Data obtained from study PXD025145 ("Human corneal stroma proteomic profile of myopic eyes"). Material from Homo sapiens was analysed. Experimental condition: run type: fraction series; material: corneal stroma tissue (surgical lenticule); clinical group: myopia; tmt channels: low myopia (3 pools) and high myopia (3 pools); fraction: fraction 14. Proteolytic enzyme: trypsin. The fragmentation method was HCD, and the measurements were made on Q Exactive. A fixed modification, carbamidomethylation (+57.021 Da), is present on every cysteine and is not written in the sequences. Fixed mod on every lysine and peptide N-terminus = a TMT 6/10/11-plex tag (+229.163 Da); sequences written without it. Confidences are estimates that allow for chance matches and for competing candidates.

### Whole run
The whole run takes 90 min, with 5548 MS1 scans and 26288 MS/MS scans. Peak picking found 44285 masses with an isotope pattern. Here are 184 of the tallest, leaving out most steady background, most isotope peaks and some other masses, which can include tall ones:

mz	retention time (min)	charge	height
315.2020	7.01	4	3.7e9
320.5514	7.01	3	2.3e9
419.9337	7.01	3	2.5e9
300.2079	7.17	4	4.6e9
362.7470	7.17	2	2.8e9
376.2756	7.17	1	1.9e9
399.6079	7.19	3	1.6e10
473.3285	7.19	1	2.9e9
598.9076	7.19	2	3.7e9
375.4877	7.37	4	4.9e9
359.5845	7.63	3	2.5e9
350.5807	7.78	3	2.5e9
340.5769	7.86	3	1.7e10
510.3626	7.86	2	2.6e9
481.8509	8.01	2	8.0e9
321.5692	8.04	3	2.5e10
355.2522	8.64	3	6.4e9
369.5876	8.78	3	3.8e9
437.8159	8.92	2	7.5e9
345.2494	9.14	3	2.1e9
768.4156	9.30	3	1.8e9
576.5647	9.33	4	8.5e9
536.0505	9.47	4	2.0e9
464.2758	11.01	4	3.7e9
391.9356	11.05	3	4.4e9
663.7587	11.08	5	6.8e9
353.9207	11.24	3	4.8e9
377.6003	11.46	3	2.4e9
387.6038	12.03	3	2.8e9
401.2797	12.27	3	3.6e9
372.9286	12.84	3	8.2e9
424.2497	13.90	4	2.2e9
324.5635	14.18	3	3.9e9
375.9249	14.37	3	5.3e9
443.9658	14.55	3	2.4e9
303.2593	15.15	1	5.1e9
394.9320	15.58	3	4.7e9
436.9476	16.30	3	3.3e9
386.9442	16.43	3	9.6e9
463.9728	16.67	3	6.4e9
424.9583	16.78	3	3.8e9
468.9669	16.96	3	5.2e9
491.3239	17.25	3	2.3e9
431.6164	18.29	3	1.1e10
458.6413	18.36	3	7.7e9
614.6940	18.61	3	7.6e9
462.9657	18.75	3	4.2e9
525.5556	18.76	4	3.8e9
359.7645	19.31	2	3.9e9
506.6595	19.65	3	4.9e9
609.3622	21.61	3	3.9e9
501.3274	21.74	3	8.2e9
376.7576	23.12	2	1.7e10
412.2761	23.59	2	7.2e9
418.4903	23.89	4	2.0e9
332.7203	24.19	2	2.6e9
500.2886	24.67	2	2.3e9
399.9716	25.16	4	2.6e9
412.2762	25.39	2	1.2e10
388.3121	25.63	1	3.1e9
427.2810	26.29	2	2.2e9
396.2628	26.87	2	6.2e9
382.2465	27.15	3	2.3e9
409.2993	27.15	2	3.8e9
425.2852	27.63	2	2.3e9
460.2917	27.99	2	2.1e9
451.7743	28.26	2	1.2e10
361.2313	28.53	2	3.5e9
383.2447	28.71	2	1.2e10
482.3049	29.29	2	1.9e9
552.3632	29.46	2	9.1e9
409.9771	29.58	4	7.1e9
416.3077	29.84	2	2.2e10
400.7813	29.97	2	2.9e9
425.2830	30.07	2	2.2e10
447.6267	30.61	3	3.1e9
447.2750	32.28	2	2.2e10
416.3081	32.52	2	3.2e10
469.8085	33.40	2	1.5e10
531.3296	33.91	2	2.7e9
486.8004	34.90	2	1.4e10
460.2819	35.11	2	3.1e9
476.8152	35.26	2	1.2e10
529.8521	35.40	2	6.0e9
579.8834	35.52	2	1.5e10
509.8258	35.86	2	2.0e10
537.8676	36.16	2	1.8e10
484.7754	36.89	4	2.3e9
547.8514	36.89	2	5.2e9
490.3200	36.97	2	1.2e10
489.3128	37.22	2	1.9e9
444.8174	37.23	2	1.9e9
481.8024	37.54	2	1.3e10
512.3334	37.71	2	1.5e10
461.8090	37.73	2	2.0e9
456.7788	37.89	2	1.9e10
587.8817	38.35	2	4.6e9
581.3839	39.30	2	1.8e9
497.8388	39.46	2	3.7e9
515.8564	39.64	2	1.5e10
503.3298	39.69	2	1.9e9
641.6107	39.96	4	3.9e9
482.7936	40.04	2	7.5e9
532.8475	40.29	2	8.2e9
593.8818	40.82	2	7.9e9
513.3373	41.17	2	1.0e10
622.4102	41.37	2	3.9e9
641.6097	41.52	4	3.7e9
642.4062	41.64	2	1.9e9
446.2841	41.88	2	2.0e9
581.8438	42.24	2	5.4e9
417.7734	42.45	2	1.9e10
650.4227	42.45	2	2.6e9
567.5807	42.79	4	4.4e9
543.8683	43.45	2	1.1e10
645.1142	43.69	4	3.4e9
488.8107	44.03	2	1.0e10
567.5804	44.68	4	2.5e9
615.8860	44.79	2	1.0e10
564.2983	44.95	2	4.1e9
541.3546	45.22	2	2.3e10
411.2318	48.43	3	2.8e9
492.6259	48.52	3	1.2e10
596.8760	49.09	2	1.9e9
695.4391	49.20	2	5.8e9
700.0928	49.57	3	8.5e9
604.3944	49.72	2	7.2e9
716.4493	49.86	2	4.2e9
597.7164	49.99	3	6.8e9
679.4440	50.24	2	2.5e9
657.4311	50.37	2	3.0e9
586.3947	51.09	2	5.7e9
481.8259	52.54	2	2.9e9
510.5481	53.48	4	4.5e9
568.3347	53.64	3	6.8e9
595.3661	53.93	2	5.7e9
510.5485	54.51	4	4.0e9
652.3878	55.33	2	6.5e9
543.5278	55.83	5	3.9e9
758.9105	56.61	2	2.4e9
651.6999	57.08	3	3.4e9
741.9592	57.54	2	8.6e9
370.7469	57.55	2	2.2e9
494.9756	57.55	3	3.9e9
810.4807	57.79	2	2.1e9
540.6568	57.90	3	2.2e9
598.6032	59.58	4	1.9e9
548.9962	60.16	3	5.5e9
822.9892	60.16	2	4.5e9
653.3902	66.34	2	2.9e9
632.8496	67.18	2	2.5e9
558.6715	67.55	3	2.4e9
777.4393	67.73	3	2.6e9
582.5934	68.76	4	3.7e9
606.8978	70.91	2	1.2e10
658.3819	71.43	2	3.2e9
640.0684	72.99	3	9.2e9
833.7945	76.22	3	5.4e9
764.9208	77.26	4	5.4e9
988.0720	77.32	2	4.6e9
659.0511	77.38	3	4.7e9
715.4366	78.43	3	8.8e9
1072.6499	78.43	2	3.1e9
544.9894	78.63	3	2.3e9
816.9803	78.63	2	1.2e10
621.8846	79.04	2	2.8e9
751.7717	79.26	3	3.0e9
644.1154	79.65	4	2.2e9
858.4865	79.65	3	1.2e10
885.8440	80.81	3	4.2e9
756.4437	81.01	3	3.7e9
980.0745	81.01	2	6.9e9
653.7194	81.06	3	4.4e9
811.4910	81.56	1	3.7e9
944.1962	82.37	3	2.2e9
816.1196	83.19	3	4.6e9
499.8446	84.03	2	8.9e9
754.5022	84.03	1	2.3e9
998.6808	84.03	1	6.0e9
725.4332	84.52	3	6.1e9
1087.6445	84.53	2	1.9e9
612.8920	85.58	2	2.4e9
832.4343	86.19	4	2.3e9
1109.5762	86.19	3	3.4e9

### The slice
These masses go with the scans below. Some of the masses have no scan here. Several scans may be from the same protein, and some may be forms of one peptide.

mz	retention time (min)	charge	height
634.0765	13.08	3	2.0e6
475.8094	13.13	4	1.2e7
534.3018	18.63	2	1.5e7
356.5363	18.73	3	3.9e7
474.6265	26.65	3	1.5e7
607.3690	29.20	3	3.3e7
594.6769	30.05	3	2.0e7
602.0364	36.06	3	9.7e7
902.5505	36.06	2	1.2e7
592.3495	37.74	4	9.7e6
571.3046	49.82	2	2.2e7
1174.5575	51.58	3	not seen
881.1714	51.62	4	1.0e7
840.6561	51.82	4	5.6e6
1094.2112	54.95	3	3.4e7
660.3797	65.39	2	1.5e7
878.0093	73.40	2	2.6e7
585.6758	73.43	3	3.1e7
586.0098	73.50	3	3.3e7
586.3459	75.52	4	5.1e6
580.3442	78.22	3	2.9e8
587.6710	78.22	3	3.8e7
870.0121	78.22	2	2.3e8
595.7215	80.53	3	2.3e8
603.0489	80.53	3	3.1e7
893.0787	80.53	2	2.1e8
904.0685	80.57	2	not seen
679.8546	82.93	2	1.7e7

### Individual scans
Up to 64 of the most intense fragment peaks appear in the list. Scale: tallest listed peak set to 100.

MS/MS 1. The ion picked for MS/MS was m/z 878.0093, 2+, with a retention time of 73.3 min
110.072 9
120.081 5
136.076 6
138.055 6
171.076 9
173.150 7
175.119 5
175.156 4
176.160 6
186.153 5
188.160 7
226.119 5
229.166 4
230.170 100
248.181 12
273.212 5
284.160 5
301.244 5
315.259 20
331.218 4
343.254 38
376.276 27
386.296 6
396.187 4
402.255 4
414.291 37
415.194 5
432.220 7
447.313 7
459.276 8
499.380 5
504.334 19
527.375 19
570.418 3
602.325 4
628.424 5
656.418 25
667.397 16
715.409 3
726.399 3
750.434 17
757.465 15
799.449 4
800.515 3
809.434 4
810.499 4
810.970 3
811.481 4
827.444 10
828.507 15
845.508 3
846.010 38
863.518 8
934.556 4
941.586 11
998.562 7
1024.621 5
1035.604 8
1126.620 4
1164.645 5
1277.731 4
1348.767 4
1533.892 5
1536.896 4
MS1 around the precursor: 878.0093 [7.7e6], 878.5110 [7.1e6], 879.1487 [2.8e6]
What it could be: {"LALETALM[Oxidation]YGAK": 0.99}
From: Coagulation factor XIII A chain (F13A1, P00488)
Annotation: 136.076 is imm. Y; 230.170 is tag ion; 315.259 is a(1); 343.254 is b(1); 376.276 is y(1); 386.296 is a(2); 414.291 is b(2); 447.313 is y(2); 499.380 is a(3); 504.334 is y(3); 527.375 is b(3); 628.424 is a(4); 656.418 is b(4); 667.397 is y(4); 750.434 is y(5)-CH4SO; 757.465 is b(5); 810.499 is b(6)-H2O; 828.507 is b(6); 846.010 is precursor-CH4SO++; 863.518 is y(6)-CH4SO; 934.556 is y(7)-CH4SO; 941.586 is b(7); 998.562 is y(7); 1024.621 is b(8)-CH4SO; 1035.604 is y(8)-CH4SO; 1164.645 is y(9)-CH4SO; 1277.731 is y(10)-CH4SO; 1348.767 is y(11)-CH4SO

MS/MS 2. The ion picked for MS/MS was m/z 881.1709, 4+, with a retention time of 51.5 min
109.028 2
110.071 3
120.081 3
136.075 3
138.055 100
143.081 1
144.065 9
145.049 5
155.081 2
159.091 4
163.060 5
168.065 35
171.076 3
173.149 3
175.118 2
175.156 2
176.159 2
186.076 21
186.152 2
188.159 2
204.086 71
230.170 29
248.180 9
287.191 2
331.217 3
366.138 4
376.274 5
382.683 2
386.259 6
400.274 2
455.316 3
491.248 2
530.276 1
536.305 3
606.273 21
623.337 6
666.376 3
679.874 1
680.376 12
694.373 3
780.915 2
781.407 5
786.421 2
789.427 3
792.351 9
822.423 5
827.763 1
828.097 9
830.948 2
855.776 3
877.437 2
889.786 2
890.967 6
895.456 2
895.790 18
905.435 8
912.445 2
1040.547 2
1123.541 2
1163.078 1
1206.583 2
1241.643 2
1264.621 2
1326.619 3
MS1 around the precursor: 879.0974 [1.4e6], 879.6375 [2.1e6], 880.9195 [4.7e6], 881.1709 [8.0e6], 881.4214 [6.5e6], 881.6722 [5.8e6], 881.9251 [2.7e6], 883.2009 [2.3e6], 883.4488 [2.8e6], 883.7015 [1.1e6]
What it could be: {"TCDWLPKPNMSASCK plus an N-glycan near 1038 Da; its composition is open, taking the precursor as the M+1 isotope peak": 0.90}
From: Prosaposin (PSAP, P07602)
Annotation: 138.055 is oxonium HexNAc fragment; 144.065 is oxonium HexNAc fragment; 159.091 is imm. W; 168.065 is oxonium HexNAc-2H2O; 186.076 is oxonium HexNAc-H2O; 204.086 is oxonium HexNAc; 230.170 is tag ion; 331.217 is b(1); 366.138 is oxonium HexHexNAc; 376.274 is y(1); 455.316 is PK internal; 491.248 is b(2); 536.305 is y(2); 606.273 is b(3); 623.337 is y(3); 680.376 is b(7)++; 694.373 is y(4); 780.915 is y(10)-NH3++; 781.407 is y(5); 789.427 is y(10)++; 792.351 is b(4); 828.097 is Y0+++; 877.437 is a(5); 895.790 is Y1+++; 905.435 is b(5); 912.445 is y(6); 1123.541 is y(8); 1241.643 is Y0++

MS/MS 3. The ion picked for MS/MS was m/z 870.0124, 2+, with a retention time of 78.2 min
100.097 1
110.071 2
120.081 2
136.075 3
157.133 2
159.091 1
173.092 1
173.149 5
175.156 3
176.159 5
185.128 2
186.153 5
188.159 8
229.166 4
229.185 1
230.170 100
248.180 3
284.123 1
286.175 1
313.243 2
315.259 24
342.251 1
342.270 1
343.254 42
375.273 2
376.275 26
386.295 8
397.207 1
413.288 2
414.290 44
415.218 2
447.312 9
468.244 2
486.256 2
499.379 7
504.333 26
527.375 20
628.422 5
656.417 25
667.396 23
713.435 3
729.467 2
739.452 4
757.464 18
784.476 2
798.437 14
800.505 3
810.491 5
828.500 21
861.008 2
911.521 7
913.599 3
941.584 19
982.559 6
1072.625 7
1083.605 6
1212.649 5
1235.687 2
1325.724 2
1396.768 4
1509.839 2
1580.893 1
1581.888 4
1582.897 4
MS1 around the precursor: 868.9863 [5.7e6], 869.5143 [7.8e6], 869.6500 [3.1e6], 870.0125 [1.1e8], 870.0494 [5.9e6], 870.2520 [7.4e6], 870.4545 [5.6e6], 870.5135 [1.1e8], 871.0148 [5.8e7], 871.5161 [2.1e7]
Compared with scan 1, the neutral mass is about 15.99 Da lighter. The peaks in common include that scan's b(4), b(5), b(6), b(7), y(1), y(2), y(3) and y(4). Moved by the same mass: scan 1's y(7) to 982.559.
What it could be: {"LALETALMYGAK": 0.99}
From: Coagulation factor XIII A chain (F13A1, P00488)
Annotation: 136.075 is imm. Y; 157.133 is AL-CO internal; 173.092 is TA internal; 185.128 is AL internal; 230.170 is tag ion; 286.175 is TAL internal; 315.259 is a(1); 343.254 is b(1); 376.275 is y(1); 386.295 is a(2); 414.290 is b(2); 415.218 is ALET internal; 447.312 is y(2); 499.379 is a(3); 504.333 is y(3); 527.375 is b(3); 628.422 is a(4); 656.417 is b(4); 667.396 is y(4); 729.467 is a(5); 739.452 is b(5)-H2O; 757.464 is b(5); 798.437 is y(5); 800.505 is a(6); 810.491 is b(6)-H2O; 828.500 is b(6); 861.008 is precursor-H2O++; 911.521 is y(6); 941.584 is b(7); 982.559 is y(7); 1072.625 is b(8); 1083.605 is y(8); 1212.649 is y(9); 1235.687 is b(9); 1325.724 is y(10); 1396.768 is y(11)

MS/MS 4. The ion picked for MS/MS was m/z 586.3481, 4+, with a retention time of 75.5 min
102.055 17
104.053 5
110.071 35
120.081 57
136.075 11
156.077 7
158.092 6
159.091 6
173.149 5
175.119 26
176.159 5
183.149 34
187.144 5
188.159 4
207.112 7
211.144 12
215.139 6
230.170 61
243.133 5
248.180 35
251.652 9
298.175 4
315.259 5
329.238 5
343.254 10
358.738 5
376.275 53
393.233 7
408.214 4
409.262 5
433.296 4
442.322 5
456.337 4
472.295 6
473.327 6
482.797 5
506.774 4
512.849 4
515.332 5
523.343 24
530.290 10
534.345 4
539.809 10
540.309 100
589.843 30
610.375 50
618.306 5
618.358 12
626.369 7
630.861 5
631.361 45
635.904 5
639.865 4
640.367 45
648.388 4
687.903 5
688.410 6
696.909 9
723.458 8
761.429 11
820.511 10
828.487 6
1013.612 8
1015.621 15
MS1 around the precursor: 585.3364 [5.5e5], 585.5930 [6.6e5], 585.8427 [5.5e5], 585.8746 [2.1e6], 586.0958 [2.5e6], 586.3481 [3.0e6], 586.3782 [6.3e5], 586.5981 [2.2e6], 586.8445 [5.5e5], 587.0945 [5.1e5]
What it could be: {"KETFDVTLEPLSFK as its M+1 isotope": 0.99}
From: Coagulation factor XIII A chain (F13A1, P00488)
Annotation: 102.055 is imm. E; 120.081 is imm. F; 183.149 is PL-CO internal; 187.144 is TL-CO internal; 211.144 is PL internal; 215.139 is TL internal; 230.170 is tag ion; 243.133 is LE internal; 298.175 is PLS internal; 358.738 is b(2)++; 376.275 is y(1); 409.262 is b(3)++; 482.797 is b(4)++; 523.343 is y(2); 540.309 is b(5)++; 589.843 is b(6)++; 610.375 is y(3); 631.361 is b(7)-H2O++; 640.367 is b(7)++; 687.903 is b(8)-H2O++; 688.410 is b(8)-H2O++ iso1; 696.909 is b(8)++; 723.458 is y(4); 761.429 is b(9)++; 820.511 is y(5)

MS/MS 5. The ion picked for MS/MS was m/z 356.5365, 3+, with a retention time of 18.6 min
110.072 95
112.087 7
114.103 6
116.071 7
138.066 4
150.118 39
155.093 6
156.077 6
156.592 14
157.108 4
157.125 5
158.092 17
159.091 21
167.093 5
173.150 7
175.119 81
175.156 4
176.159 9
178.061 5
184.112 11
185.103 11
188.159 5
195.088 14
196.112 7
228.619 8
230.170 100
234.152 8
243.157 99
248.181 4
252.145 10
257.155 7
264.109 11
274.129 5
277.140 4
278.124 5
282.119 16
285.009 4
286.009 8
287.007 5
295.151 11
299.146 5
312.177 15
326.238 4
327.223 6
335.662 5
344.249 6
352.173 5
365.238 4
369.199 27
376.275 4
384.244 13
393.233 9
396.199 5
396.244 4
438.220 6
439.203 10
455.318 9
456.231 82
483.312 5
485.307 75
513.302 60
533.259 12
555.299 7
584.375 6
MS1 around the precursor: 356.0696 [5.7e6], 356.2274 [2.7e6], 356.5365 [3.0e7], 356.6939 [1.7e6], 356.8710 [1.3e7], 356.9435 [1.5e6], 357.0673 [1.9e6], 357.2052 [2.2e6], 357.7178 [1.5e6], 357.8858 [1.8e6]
What it could be: {"PWVSGHR": 0.99}
From: Coagulation factor XIII A chain (F13A1, P00488)
Annotation: 110.072 is imm. H; 112.087 is imm. R-NH3; 156.592 is y(2)++; 157.108 is y(1)-H2O; 158.092 is y(1)-NH3; 159.091 is imm. W; 167.093 is GH-CO internal; 175.119 is y(1); 185.103 is y(3)++; 195.088 is GH internal; 228.619 is y(4)++; 230.170 is tag ion; 264.109 is SGH-H2O internal; 282.119 is SGH internal; 295.151 is y(2)-NH3; 312.177 is y(2); 327.223 is b(1); 352.173 is y(3)-NH3; 369.199 is y(3); 438.220 is y(4)-H2O; 439.203 is y(4)-NH3; 456.231 is y(4); 485.307 is a(2); 513.302 is b(2); 555.299 is y(5); 584.375 is a(3)

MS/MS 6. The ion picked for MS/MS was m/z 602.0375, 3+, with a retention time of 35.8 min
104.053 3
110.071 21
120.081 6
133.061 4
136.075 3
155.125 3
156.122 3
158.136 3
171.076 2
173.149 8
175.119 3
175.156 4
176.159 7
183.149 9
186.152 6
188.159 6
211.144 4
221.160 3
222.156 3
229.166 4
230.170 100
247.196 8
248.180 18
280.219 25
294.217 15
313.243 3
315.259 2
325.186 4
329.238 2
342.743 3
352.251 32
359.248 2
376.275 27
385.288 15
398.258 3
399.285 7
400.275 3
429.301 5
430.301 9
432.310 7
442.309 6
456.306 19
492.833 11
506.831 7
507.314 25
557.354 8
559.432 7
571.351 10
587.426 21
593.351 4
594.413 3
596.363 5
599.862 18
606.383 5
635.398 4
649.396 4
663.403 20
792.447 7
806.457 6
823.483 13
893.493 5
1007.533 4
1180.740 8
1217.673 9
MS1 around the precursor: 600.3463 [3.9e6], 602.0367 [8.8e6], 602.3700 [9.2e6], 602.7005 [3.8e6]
What it could be: {"KPLNTEGVMK": 0.99}
From: Coagulation factor XIII A chain (F13A1, P00488)
Annotation: 104.053 is imm. M; 230.170 is tag ion; 294.217 is b(1)++; 325.186 is PLN internal; 342.743 is b(2)++; 359.248 is y(1)-NH3; 376.275 is y(1); 399.285 is b(3)++; 456.306 is b(4)++; 506.831 is b(5)++; 507.314 is y(2); 559.432 is a(1); 571.351 is b(6)++; 587.426 is b(1); 596.363 is precursor-NH3+++; 599.862 is b(7)++; 606.383 is y(3); 649.396 is b(8)++; 663.403 is y(4); 792.447 is y(5); 893.493 is y(6); 1007.533 is y(7); 1217.673 is y(9)

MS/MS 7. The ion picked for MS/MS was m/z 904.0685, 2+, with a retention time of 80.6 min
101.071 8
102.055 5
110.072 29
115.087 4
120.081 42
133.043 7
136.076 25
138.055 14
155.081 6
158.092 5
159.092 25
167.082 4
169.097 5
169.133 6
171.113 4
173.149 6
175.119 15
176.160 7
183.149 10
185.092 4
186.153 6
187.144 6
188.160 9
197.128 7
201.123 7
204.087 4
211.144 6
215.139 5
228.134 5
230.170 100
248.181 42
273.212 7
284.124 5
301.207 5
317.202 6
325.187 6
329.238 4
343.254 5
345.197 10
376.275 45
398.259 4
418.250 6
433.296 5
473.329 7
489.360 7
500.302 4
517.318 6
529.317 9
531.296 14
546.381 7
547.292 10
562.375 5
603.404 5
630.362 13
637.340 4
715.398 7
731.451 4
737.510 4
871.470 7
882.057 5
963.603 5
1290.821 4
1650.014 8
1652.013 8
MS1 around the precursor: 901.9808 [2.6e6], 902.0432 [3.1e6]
What it could be: {"STVLTIPEIIIK and a sodium ion in place of a proton (+21.982 Da), position not fixed by the fragments": 0.40}
From: Coagulation factor XIII A chain (F13A1, P00488), if the peptide is right
Annotation: 230.170 is tag ion; 317.202 is b(1); 376.275 is y(1); 418.250 is b(2); 489.360 is y(2); 517.318 is b(3); 731.451 is b(5); 963.603 is y(6); 1290.821 is y(9)

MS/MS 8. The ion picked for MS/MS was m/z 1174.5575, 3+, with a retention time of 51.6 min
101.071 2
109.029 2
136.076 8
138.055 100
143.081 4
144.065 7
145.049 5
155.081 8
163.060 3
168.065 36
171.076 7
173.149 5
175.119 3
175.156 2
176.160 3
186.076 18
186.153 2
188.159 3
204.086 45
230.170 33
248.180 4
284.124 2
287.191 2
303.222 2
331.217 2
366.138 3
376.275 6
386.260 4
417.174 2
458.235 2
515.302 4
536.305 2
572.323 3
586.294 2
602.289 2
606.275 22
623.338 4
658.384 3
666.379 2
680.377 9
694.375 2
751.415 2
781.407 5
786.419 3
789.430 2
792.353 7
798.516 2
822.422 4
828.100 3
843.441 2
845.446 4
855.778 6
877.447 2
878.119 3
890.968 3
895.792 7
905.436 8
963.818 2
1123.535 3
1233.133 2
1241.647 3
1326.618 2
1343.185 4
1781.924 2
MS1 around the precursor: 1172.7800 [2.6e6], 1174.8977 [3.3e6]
What it could be: {"TCDWLPKPNMSASCK with an N-glycan of about 1038 Da, composition not settled, taking the precursor as the M+1 isotope peak": 0.90}
From: Prosaposin (PSAP, P07602)
Annotation: 138.055 is oxonium HexNAc fragment; 144.065 is oxonium HexNAc fragment; 168.065 is oxonium HexNAc-2H2O; 186.076 is oxonium HexNAc-H2O; 204.086 is oxonium HexNAc; 230.170 is tag ion; 303.222 is a(1); 331.217 is b(1); 366.138 is oxonium HexHexNAc; 376.275 is y(1); 536.305 is y(2); 606.275 is b(3); 623.338 is y(3); 680.377 is b(7)++; 694.375 is y(4); 781.407 is y(5); 789.430 is y(10)++; 792.353 is b(4); 828.100 is Y0+++; 877.447 is a(5); 895.792 is Y1+++; 905.436 is b(5); 1123.535 is y(8); 1241.647 is Y0++; 1343.185 is Y1++

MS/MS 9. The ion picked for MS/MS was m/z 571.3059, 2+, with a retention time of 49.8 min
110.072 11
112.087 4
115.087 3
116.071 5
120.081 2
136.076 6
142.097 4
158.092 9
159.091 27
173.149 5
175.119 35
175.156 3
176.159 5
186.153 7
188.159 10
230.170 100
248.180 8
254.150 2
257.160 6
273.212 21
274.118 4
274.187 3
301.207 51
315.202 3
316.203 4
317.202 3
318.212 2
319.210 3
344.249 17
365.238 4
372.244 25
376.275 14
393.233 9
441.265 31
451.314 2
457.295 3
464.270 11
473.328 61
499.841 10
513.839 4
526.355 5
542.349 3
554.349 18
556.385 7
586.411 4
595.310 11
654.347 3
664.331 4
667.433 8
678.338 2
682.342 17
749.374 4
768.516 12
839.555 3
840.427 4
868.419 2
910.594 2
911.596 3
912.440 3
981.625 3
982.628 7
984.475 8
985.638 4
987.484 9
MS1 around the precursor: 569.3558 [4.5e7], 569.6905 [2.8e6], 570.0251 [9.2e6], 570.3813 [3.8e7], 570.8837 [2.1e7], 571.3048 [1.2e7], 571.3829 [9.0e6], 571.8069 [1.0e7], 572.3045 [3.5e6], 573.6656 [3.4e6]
What it could be: {"YAMSWVR": 0.99}
Annotation: 112.087 is imm. R-NH3; 136.076 is imm. Y; 158.092 is y(1)-NH3; 159.091 is imm. W; 175.119 is y(1); 230.170 is tag ion; 257.160 is y(2)-NH3; 274.187 is y(2); 365.238 is a(1); 393.233 is b(1); 464.270 is b(2); 595.310 is b(3); 654.347 is a(4); 664.331 is b(4)-H2O; 678.338 is y(5); 682.342 is b(4); 749.374 is y(6); 840.427 is a(5); 868.419 is b(5)

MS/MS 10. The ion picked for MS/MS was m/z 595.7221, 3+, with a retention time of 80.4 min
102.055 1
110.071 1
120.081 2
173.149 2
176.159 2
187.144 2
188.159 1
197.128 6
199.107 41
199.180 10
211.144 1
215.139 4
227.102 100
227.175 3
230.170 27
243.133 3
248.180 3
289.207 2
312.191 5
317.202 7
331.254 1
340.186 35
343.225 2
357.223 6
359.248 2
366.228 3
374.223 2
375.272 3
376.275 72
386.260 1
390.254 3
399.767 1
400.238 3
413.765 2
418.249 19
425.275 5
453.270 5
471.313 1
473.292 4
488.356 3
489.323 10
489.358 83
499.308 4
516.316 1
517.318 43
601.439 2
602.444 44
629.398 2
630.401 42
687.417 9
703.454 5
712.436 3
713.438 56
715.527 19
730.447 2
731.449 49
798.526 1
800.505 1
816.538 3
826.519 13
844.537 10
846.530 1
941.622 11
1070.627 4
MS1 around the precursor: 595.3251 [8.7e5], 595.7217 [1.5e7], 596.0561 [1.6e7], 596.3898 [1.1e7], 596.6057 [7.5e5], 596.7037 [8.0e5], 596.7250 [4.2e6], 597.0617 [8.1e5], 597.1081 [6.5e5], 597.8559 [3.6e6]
What it could be: {"STVLTIPEIIIK": 0.99}
From: Coagulation factor XIII A chain (F13A1, P00488)
Annotation: 102.055 is imm. E; 187.144 is LT-CO internal; 197.128 is LT-H2O internal; 199.107 is PE-CO internal; 199.180 is II-CO internal; 211.144 is IP internal; 215.139 is LT internal; 227.102 is PE internal; 227.175 is II internal; 230.170 is tag ion; 243.133 is EI internal; 289.207 is a(1); 312.191 is TIP internal; 317.202 is b(1); 340.186 is IPE internal; 359.248 is y(1)-NH3; 376.275 is y(1); 390.254 is a(2); 400.238 is b(2)-H2O; 418.249 is b(2); 425.275 is LTIP internal; 453.270 is IPEI internal; 471.313 is y(6)++; 489.323 is a(3); 489.358 is y(2); 499.308 is b(3)-H2O; 517.318 is b(3); 602.444 is y(3); 630.401 is b(4); 703.454 is a(5); 713.438 is b(5)-H2O; 715.527 is y(4); 731.449 is b(5); 816.538 is a(6); 826.519 is b(6)-H2O; 844.537 is b(6); 941.622 is y(6); 1070.627 is b(8)

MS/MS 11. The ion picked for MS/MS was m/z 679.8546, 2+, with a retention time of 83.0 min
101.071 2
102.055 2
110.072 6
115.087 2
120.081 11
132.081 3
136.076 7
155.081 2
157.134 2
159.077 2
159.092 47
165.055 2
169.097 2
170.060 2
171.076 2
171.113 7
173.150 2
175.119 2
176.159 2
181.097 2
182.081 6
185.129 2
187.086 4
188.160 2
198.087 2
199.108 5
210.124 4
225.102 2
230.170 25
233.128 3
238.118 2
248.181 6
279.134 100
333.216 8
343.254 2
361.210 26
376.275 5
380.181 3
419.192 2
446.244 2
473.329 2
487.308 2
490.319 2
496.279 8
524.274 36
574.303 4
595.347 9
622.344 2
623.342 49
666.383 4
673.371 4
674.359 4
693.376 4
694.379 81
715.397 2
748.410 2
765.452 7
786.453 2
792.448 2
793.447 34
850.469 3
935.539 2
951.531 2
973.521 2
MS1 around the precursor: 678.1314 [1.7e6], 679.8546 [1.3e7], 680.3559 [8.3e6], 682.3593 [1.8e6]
What it could be: {"MYVAVWTPY": 0.99}
From: Coagulation factor XIII A chain (F13A1, P00488)
Annotation: 136.076 is imm. Y; 159.092 is imm. W; 171.113 is VA internal; 181.097 is TP-H2O internal; 182.081 is y(1); 199.108 is TP internal; 230.170 is tag ion; 279.134 is y(2); 333.216 is a(1); 361.210 is b(1); 380.181 is y(3); 496.279 is a(2); 524.274 is b(2); 595.347 is a(3); 623.342 is b(3); 666.383 is a(4); 694.379 is b(4); 765.452 is a(5); 793.447 is b(5)

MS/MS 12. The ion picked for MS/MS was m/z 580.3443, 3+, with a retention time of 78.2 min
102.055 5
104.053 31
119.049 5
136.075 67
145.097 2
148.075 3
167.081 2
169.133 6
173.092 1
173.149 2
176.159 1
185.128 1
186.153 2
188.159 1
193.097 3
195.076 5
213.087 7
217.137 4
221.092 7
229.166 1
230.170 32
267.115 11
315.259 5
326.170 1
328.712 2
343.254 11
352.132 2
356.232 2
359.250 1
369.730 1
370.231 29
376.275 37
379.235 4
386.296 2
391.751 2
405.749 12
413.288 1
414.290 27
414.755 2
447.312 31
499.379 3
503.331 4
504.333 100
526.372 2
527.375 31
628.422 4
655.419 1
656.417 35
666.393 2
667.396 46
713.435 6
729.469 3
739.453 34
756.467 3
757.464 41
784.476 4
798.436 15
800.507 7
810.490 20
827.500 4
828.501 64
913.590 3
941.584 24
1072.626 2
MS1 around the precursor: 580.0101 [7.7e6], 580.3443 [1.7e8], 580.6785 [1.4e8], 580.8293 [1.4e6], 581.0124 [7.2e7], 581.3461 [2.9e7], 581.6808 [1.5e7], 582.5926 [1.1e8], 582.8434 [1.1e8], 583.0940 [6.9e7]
Same neutral mass as scan 3, at another charge and at about the same time. The peaks in common include that scan's b(6), b(7), b(8), y(1), y(2), y(3), y(4) and y(5).
What it could be: {"LALETALMYGAK": 0.99}
From: Coagulation factor XIII A chain (F13A1, P00488)
Annotation: 102.055 is imm. E; 104.053 is imm. M; 136.075 is imm. Y; 145.097 is TA-CO internal; 173.092 is TA internal; 185.128 is AL internal; 193.097 is YG-CO internal; 221.092 is YG internal; 230.170 is tag ion; 315.259 is a(1); 343.254 is b(1); 352.132 is MYG internal; 359.250 is y(1)-NH3; 376.275 is y(1); 386.296 is a(2); 414.290 is b(2); 447.312 is y(2); 499.379 is a(3); 504.333 is y(3); 527.375 is b(3); 628.422 is a(4); 656.417 is b(4); 667.396 is y(4); 729.469 is a(5); 739.453 is b(5)-H2O; 757.464 is b(5); 798.436 is y(5); 800.507 is a(6); 810.490 is b(6)-H2O; 828.501 is b(6); 913.590 is a(7); 941.584 is b(7); 1072.626 is b(8)

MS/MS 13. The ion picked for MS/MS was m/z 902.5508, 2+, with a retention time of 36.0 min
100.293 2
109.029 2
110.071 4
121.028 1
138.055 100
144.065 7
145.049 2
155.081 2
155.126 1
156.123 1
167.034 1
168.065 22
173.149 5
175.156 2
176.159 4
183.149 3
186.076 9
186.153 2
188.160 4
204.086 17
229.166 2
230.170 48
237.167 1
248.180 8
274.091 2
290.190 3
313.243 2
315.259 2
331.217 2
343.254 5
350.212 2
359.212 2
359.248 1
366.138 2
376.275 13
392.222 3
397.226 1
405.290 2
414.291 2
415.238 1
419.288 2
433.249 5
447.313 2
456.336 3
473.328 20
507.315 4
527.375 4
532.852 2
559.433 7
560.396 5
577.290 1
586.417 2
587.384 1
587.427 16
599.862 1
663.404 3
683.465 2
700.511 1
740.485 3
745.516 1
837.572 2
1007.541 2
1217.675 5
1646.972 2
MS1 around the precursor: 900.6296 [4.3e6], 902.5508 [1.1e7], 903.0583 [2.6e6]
The same neutral mass as scan 6, in a different charge state and at about the same time. Shared peaks include scan 6's b(1), b(7)++, y(1), y(2), y(4), y(7) and y(9).
What it could be: {"KPLNTEGVMK": 0.90}
From: Coagulation factor XIII A chain (F13A1, P00488)
Annotation: 230.170 is tag ion; 359.248 is y(1)-NH3; 376.275 is y(1); 507.315 is y(2); 559.433 is a(1); 587.427 is b(1); 599.862 is b(7)++; 663.404 is y(4); 1007.541 is y(7); 1217.675 is y(9)

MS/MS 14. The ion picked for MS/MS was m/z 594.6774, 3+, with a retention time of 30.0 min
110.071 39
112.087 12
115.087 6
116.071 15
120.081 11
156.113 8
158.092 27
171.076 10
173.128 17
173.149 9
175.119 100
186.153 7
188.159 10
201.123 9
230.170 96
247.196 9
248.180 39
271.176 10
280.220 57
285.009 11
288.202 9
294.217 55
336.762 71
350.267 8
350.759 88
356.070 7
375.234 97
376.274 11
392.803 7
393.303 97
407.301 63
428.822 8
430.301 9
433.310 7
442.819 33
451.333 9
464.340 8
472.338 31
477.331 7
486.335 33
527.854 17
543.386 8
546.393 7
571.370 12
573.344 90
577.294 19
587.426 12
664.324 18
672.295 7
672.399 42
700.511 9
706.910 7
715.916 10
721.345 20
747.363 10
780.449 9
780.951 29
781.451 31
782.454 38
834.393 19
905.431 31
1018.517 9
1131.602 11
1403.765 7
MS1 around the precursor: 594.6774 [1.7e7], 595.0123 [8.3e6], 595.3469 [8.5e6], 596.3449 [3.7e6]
What it could be: {"KLIASM[Oxidation]SSDSLR": 0.99}
From: Coagulation factor XIII A chain (F13A1, P00488)
Annotation: 112.087 is imm. R-NH3; 158.092 is y(1)-NH3; 175.119 is y(1); 230.170 is tag ion; 271.176 is y(2)-NH3; 288.202 is y(2); 294.217 is b(1)++; 350.759 is b(2)++; 375.234 is y(3); 407.301 is b(3)++; 442.819 is b(4)++; 477.331 is b(5)-H2O++; 486.335 is b(5)++; 573.344 is precursor-CH4SO+++; 577.294 is y(5); 587.426 is b(1); 664.324 is y(6); 700.511 is b(2); 747.363 is y(7)-CH4SO; 834.393 is y(8)-CH4SO; 905.431 is y(9)-CH4SO; 1018.517 is y(10)-CH4SO; 1131.602 is y(11)-CH4SO

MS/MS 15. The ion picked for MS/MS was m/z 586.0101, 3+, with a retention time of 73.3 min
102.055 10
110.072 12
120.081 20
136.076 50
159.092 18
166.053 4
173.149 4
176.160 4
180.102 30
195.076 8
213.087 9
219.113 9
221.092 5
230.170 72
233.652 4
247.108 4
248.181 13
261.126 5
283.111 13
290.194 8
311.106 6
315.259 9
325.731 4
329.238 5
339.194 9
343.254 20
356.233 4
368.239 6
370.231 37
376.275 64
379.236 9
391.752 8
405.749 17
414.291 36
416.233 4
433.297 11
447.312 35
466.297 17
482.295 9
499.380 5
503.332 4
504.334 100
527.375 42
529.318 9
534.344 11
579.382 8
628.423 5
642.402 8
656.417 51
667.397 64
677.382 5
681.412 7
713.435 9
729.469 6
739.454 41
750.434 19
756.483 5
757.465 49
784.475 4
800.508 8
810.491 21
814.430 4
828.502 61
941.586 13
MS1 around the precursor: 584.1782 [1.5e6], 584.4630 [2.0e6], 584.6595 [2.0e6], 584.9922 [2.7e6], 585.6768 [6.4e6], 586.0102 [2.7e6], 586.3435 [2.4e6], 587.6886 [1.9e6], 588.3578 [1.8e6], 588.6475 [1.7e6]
What it could be: {"LALETALM[Oxidation]YGAK as its M+1 isotope": 0.99}
From: Coagulation factor XIII A chain (F13A1, P00488)
Annotation: 102.055 is imm. E; 136.076 is imm. Y; 221.092 is YG internal; 230.170 is tag ion; 261.126 is LM[Oxidation] internal; 283.111 is M[Oxidation]Y-CO internal; 311.106 is M[Oxidation]Y internal; 315.259 is a(1); 343.254 is b(1); 376.275 is y(1); 414.291 is b(2); 447.312 is y(2); 499.380 is a(3); 504.334 is y(3); 527.375 is b(3); 628.423 is a(4); 656.417 is b(4); 667.397 is y(4); 729.469 is a(5); 739.454 is b(5)-H2O; 750.434 is y(5)-CH4SO; 757.465 is b(5); 800.508 is a(6); 810.491 is b(6)-H2O; 814.430 is y(5); 828.502 is b(6); 941.586 is b(7)

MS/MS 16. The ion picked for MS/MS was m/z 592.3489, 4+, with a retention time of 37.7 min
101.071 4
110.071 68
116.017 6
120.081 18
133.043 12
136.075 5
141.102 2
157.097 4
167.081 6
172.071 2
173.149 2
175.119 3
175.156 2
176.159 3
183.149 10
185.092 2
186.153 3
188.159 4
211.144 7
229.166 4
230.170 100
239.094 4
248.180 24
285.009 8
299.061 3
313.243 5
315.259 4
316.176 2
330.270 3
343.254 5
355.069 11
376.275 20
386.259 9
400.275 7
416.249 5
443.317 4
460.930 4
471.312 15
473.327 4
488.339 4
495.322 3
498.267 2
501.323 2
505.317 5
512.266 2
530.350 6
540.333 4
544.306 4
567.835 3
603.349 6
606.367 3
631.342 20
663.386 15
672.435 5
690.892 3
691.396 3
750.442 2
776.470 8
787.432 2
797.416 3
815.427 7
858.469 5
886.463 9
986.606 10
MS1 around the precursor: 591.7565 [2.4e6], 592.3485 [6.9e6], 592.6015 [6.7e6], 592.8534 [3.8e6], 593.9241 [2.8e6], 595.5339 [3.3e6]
What it could be: {"IGACPSAHKPLLGTEK": 0.99}
From: Prosaposin (PSAP, P07602)
Annotation: 110.071 is imm. H; 133.043 is imm. C(cam); 230.170 is tag ion; 315.259 is a(1); 343.254 is b(1); 376.275 is y(1); 400.275 is b(2); 443.317 is a(3); 460.930 is b(9)+++; 471.312 is b(3); 505.317 is y(2); 512.266 is b(8)++; 603.349 is a(4); 606.367 is y(3); 631.342 is b(4); 663.386 is y(4); 672.435 is y(8)++; 690.892 is b(9)++; 691.396 is b(9)++ iso1; 750.442 is PSAHK internal; 776.470 is y(5); 787.432 is a(6); 797.416 is b(6)-H2O; 815.427 is b(6); 858.469 is a(7); 886.463 is b(7); 986.606 is y(7)

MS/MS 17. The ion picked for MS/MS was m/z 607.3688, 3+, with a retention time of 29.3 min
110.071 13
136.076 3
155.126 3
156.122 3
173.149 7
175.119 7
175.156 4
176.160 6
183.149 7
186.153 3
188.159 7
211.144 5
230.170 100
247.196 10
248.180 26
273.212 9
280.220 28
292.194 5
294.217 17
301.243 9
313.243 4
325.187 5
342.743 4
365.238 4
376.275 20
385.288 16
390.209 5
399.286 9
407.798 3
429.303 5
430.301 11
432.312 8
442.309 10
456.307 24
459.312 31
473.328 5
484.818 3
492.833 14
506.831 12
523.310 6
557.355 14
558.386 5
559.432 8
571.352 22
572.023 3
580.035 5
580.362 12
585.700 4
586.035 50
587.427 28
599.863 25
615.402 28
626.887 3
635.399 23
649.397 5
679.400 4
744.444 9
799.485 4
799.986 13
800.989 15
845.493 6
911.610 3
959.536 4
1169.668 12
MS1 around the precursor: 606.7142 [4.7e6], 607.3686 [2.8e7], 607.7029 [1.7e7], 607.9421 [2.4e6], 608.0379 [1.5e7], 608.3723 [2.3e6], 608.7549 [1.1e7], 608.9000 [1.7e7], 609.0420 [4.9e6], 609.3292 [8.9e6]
Against scan 6, the neutral mass is about 15.99 Da heavier. Shared peaks include scan 6's b(2)++, b(3)++, b(4)++, b(5)++, b(6)++, b(7)++, b(8)++ and y(1). Shifted by that mass: scan 6's y(2) to 523.310, y(4) to 679.400.
What it could be: {"KPLNTEGVM[Oxidation]K": 0.99}
From: Coagulation factor XIII A chain (F13A1, P00488)
Annotation: 230.170 is tag ion; 294.217 is b(1)++; 325.187 is PLN internal; 342.743 is b(2)++; 376.275 is y(1); 399.286 is b(3)++; 456.307 is b(4)++; 459.312 is y(2)-CH4SO; 506.831 is b(5)++; 523.310 is y(2); 559.432 is a(1); 571.352 is b(6)++; 586.035 is precursor-CH4SO+++; 587.427 is b(1); 599.863 is b(7)++; 615.402 is y(4)-CH4SO; 649.397 is b(8)++; 679.400 is y(4); 744.444 is y(5)-CH4SO; 845.493 is y(6)-CH4SO; 911.610 is b(4); 959.536 is y(7)-CH4SO; 1169.668 is y(9)-CH4SO

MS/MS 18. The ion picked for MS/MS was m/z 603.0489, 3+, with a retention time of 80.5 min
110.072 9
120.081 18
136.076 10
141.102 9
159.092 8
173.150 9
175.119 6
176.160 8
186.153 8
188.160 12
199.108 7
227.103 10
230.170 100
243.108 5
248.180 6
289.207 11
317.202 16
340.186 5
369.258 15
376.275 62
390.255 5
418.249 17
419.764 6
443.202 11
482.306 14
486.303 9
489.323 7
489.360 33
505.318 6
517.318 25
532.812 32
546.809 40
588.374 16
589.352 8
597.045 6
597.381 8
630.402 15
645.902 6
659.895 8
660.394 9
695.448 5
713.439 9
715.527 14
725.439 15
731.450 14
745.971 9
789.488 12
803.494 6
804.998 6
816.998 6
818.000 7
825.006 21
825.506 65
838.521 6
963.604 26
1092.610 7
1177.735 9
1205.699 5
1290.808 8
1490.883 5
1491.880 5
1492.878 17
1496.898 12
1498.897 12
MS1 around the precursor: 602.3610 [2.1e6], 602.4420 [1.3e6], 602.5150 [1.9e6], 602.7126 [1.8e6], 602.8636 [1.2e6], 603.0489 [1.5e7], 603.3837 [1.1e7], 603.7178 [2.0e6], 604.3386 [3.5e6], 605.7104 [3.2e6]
Compared with scan 10, the neutral mass is about 21.98 Da heavier. Recurring here: that scan's b(1), b(2), b(3), b(4), b(5), y(1), y(2) and y(4). Moved by the same mass, divided by the ion's charge: that scan's b(8) to 1092.610, y(6) to 963.604, y(6)++ to 482.306.
What it could be: {"STVLTIPEIIIK plus a sodium ion in place of a proton (+21.982 Da), site not determined": 0.90}
From: Coagulation factor XIII A chain (F13A1, P00488)
Annotation: 230.170 is tag ion; 289.207 is a(1); 317.202 is b(1); 376.275 is y(1); 390.255 is a(2); 418.249 is b(2); 482.306 is y(6)++; 489.323 is a(3); 489.360 is y(2); 517.318 is b(3); 597.045 is precursor-H2O+++; 597.381 is precursor-H2O+++ iso1; 630.402 is b(4); 695.448 is y(10)++; 713.439 is b(5)-H2O; 715.527 is y(4); 731.450 is b(5); 745.971 is y(11)++; 963.604 is y(6); 1092.610 is b(8); 1177.735 is y(8); 1205.699 is b(9); 1290.808 is y(9)

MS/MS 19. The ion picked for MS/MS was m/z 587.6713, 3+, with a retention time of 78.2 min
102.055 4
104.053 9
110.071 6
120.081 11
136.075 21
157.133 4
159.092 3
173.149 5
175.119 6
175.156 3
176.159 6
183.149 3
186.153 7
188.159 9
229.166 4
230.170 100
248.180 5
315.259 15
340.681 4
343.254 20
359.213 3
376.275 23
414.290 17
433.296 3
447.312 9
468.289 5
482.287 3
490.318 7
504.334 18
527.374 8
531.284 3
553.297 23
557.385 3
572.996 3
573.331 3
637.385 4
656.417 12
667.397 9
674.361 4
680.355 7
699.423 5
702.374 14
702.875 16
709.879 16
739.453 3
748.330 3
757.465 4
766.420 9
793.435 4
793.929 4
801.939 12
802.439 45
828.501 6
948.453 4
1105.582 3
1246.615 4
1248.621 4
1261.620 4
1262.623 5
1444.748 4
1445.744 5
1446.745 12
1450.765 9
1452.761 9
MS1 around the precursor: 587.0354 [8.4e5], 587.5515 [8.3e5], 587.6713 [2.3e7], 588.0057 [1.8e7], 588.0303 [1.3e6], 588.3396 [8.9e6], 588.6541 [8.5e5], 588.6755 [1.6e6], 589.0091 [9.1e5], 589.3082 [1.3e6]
What it could be: not identified

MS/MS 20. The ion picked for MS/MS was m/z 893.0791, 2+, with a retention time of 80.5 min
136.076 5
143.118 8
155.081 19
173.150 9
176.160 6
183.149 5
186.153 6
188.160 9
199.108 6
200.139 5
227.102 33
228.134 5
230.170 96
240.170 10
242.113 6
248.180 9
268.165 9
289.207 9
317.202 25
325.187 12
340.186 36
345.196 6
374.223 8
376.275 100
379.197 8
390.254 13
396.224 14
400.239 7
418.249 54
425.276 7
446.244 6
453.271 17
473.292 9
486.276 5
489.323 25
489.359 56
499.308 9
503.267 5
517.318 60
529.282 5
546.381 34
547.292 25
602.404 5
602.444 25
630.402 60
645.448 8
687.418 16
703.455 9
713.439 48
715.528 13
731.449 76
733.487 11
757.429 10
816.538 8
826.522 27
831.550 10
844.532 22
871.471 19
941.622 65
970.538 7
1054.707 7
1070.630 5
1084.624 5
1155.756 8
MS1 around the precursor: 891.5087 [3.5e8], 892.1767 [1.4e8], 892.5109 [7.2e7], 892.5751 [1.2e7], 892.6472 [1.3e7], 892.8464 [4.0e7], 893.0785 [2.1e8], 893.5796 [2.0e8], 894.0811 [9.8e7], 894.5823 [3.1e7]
The same neutral mass as scan 10, in a different charge state and at about the same time. Shared peaks include scan 10's b(5), b(6), b(8), y(1), y(2), y(3), y(4) and y(6).
What it could be: {"STVLTIPEIIIK": 0.99}
From: Coagulation factor XIII A chain (F13A1, P00488)
Annotation: 199.108 is PE-CO internal; 227.102 is PE internal; 230.170 is tag ion; 289.207 is a(1); 317.202 is b(1); 340.186 is IPE internal; 376.275 is y(1); 390.254 is a(2); 400.239 is b(2)-H2O; 418.249 is b(2); 425.276 is LTIP internal; 453.271 is IPEI internal; 489.323 is a(3); 489.359 is y(2); 499.308 is b(3)-H2O; 517.318 is b(3); 602.404 is a(4); 602.444 is y(3); 630.402 is b(4); 703.455 is a(5); 713.439 is b(5)-H2O; 715.528 is y(4); 731.449 is b(5); 816.538 is a(6); 826.522 is b(6)-H2O; 844.532 is b(6); 941.622 is y(6); 1054.707 is y(7); 1070.630 is b(8); 1155.756 is y(8)

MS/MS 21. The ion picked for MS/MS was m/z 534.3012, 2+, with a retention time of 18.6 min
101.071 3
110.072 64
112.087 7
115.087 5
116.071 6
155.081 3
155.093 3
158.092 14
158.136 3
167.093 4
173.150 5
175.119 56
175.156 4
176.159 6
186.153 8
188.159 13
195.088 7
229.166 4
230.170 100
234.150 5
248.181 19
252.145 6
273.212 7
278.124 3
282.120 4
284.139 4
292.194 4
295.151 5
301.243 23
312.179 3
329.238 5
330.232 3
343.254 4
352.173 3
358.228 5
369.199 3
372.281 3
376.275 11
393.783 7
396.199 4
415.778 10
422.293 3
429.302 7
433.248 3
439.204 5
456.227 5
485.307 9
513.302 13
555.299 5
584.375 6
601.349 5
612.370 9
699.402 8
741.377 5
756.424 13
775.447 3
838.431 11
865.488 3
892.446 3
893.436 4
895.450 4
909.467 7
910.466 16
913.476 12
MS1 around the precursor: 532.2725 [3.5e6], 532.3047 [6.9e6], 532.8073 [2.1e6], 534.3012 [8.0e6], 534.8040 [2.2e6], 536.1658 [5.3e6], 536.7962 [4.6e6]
The same neutral mass as scan 5, at another charge and at about the same time. Recurring here: that scan's b(2), y(1), y(2), y(3), y(4) and y(5).
What it could be: {"PWVSGHR": 0.99}
From: Coagulation factor XIII A chain (F13A1, P00488)
Annotation: 110.072 is imm. H; 112.087 is imm. R-NH3; 158.092 is y(1)-NH3; 175.119 is y(1); 230.170 is tag ion; 282.120 is SGH internal; 295.151 is y(2)-NH3; 312.179 is y(2); 352.173 is y(3)-NH3; 369.199 is y(3); 439.204 is y(4)-NH3; 456.227 is y(4); 485.307 is a(2); 513.302 is b(2); 555.299 is y(5); 584.375 is a(3); 612.370 is b(3); 699.402 is b(4); 741.377 is y(6); 756.424 is b(5)

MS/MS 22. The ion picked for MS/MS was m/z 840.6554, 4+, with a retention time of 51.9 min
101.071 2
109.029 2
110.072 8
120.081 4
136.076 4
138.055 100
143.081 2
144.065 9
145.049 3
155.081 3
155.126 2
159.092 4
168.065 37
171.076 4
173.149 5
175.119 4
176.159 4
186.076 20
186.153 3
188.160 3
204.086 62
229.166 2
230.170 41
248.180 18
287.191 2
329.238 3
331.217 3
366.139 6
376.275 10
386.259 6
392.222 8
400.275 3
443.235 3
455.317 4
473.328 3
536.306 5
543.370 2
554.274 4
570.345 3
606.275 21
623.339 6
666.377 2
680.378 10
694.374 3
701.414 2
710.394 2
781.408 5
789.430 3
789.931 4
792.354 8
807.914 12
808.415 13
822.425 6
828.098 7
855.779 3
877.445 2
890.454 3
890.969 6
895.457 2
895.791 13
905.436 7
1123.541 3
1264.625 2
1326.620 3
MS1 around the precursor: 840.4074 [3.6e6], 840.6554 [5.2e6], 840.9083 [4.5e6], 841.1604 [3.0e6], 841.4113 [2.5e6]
What it could be: {"TCDWLPKPNMSASCK plus an N-glycan near 876 Da; its composition is open, taking the precursor as the M+1 isotope peak": 0.90}
From: Prosaposin (PSAP, P07602)
Annotation: 138.055 is oxonium HexNAc fragment; 144.065 is oxonium HexNAc fragment; 159.092 is imm. W; 168.065 is oxonium HexNAc-2H2O; 186.076 is oxonium HexNAc-H2O; 204.086 is oxonium HexNAc; 230.170 is tag ion; 331.217 is b(1); 366.139 is oxonium HexHexNAc; 376.275 is y(1); 455.317 is PK internal; 536.306 is y(2); 606.275 is b(3); 623.339 is y(3); 680.378 is b(7)++; 694.374 is y(4); 781.408 is y(5); 789.430 is y(10)++; 789.931 is y(10)++ iso1; 792.354 is b(4); 828.098 is Y0+++; 877.445 is a(5); 895.791 is Y1+++; 905.436 is b(5); 1123.541 is y(8)

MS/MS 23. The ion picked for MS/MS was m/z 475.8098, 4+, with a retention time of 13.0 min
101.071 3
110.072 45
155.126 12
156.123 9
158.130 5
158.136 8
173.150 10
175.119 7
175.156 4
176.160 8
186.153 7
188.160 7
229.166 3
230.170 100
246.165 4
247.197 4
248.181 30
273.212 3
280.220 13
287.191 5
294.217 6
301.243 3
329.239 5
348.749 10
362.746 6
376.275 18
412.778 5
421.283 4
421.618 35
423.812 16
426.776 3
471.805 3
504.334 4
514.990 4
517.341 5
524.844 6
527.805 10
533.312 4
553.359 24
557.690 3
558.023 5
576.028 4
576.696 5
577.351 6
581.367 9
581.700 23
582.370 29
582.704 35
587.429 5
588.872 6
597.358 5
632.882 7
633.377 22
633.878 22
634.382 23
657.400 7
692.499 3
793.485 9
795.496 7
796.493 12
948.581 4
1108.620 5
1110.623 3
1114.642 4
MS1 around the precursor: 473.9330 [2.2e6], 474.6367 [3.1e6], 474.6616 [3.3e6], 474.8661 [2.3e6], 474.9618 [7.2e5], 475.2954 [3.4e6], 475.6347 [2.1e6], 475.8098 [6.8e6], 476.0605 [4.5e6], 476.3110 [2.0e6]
What it could be: {"KHQSDLKK": 0.98}
From: Hematopoietic progenitor cell antigen CD34 (CD34, P28906)
Annotation: 101.071 is imm. Q; 110.072 is imm. H; 230.170 is tag ion; 294.217 is b(1)++; 362.746 is b(2)++; 376.275 is y(1); 423.812 is y(3)++; 426.776 is b(3)++; 524.844 is y(5)++; 527.805 is b(5)++; 587.429 is b(1); 588.872 is y(6)++; 657.400 is y(7)++

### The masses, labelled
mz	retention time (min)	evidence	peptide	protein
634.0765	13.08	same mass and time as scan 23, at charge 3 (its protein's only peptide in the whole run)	KHQSDLKK	CD34 (rests on one peptide)
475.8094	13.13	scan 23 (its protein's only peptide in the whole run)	KHQSDLKK	CD34 (rests on one peptide)
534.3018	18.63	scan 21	PWVSGHR	F13A1
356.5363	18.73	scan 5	PWVSGHR	F13A1
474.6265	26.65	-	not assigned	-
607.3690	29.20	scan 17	KPLNTEGVM[Oxidation]K	F13A1
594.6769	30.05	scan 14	KLIASM[Oxidation]SSDSLR	F13A1
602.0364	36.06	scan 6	KPLNTEGVMK	F13A1
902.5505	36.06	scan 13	KPLNTEGVMK	F13A1
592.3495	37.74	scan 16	IGACPSAHKPLLGTEK	PSAP
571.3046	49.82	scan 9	YAMSWVR	-
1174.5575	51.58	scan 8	TCDWLPKPNMSASCK with an N-glycan of about 1038 Da, composition not settled, taking the precursor as the M+1 isotope peak	PSAP
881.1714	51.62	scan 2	TCDWLPKPNMSASCK with an N-glycan of about 1038 Da, composition not settled, taking the precursor as the M+1 isotope peak	PSAP
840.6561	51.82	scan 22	TCDWLPKPNMSASCK carrying about 876 Da of N-glycan of unsettled composition, taking the precursor as the M+1 isotope peak	PSAP
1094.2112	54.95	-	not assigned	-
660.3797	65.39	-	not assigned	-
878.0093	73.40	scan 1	LALETALM[Oxidation]YGAK	F13A1
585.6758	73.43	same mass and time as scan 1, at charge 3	LALETALM[Oxidation]YGAK	F13A1
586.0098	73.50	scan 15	LALETALM[Oxidation]YGAK as its M+1 isotope	F13A1
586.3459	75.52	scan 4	KETFDVTLEPLSFK as its M+1 isotope	F13A1
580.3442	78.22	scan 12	LALETALMYGAK	F13A1
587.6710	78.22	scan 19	not assigned	-
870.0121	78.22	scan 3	LALETALMYGAK	F13A1
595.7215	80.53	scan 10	STVLTIPEIIIK	F13A1
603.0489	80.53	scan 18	STVLTIPEIIIK, carrying a sodium ion in place of a proton (+21.982 Da) at an undetermined site	F13A1
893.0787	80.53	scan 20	STVLTIPEIIIK	F13A1
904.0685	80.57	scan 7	STVLTIPEIIIK + a sodium ion in place of a proton (+21.982 Da) (site open) (only a guess)	F13A1, if the peptide is right
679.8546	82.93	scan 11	MYVAVWTPY	F13A1

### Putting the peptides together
- Scans 1, 3, 4, 5, 6, 10, 11, 12, 13, 14, 15, 17, 18, 20 and 21: 7 peptides of Coagulation factor XIII A chain (F13A1, P00488). These scans cover residues 160-168, 493-514, 571-584, 625-636 and 698-716 of its 732 residues. Scan 7 may belong here too.
- Scans 2, 8, 16 and 22: 2 peptides of Prosaposin (PSAP, P07602). These scans cover residues 93-107 and 479-494 of its 524 residues.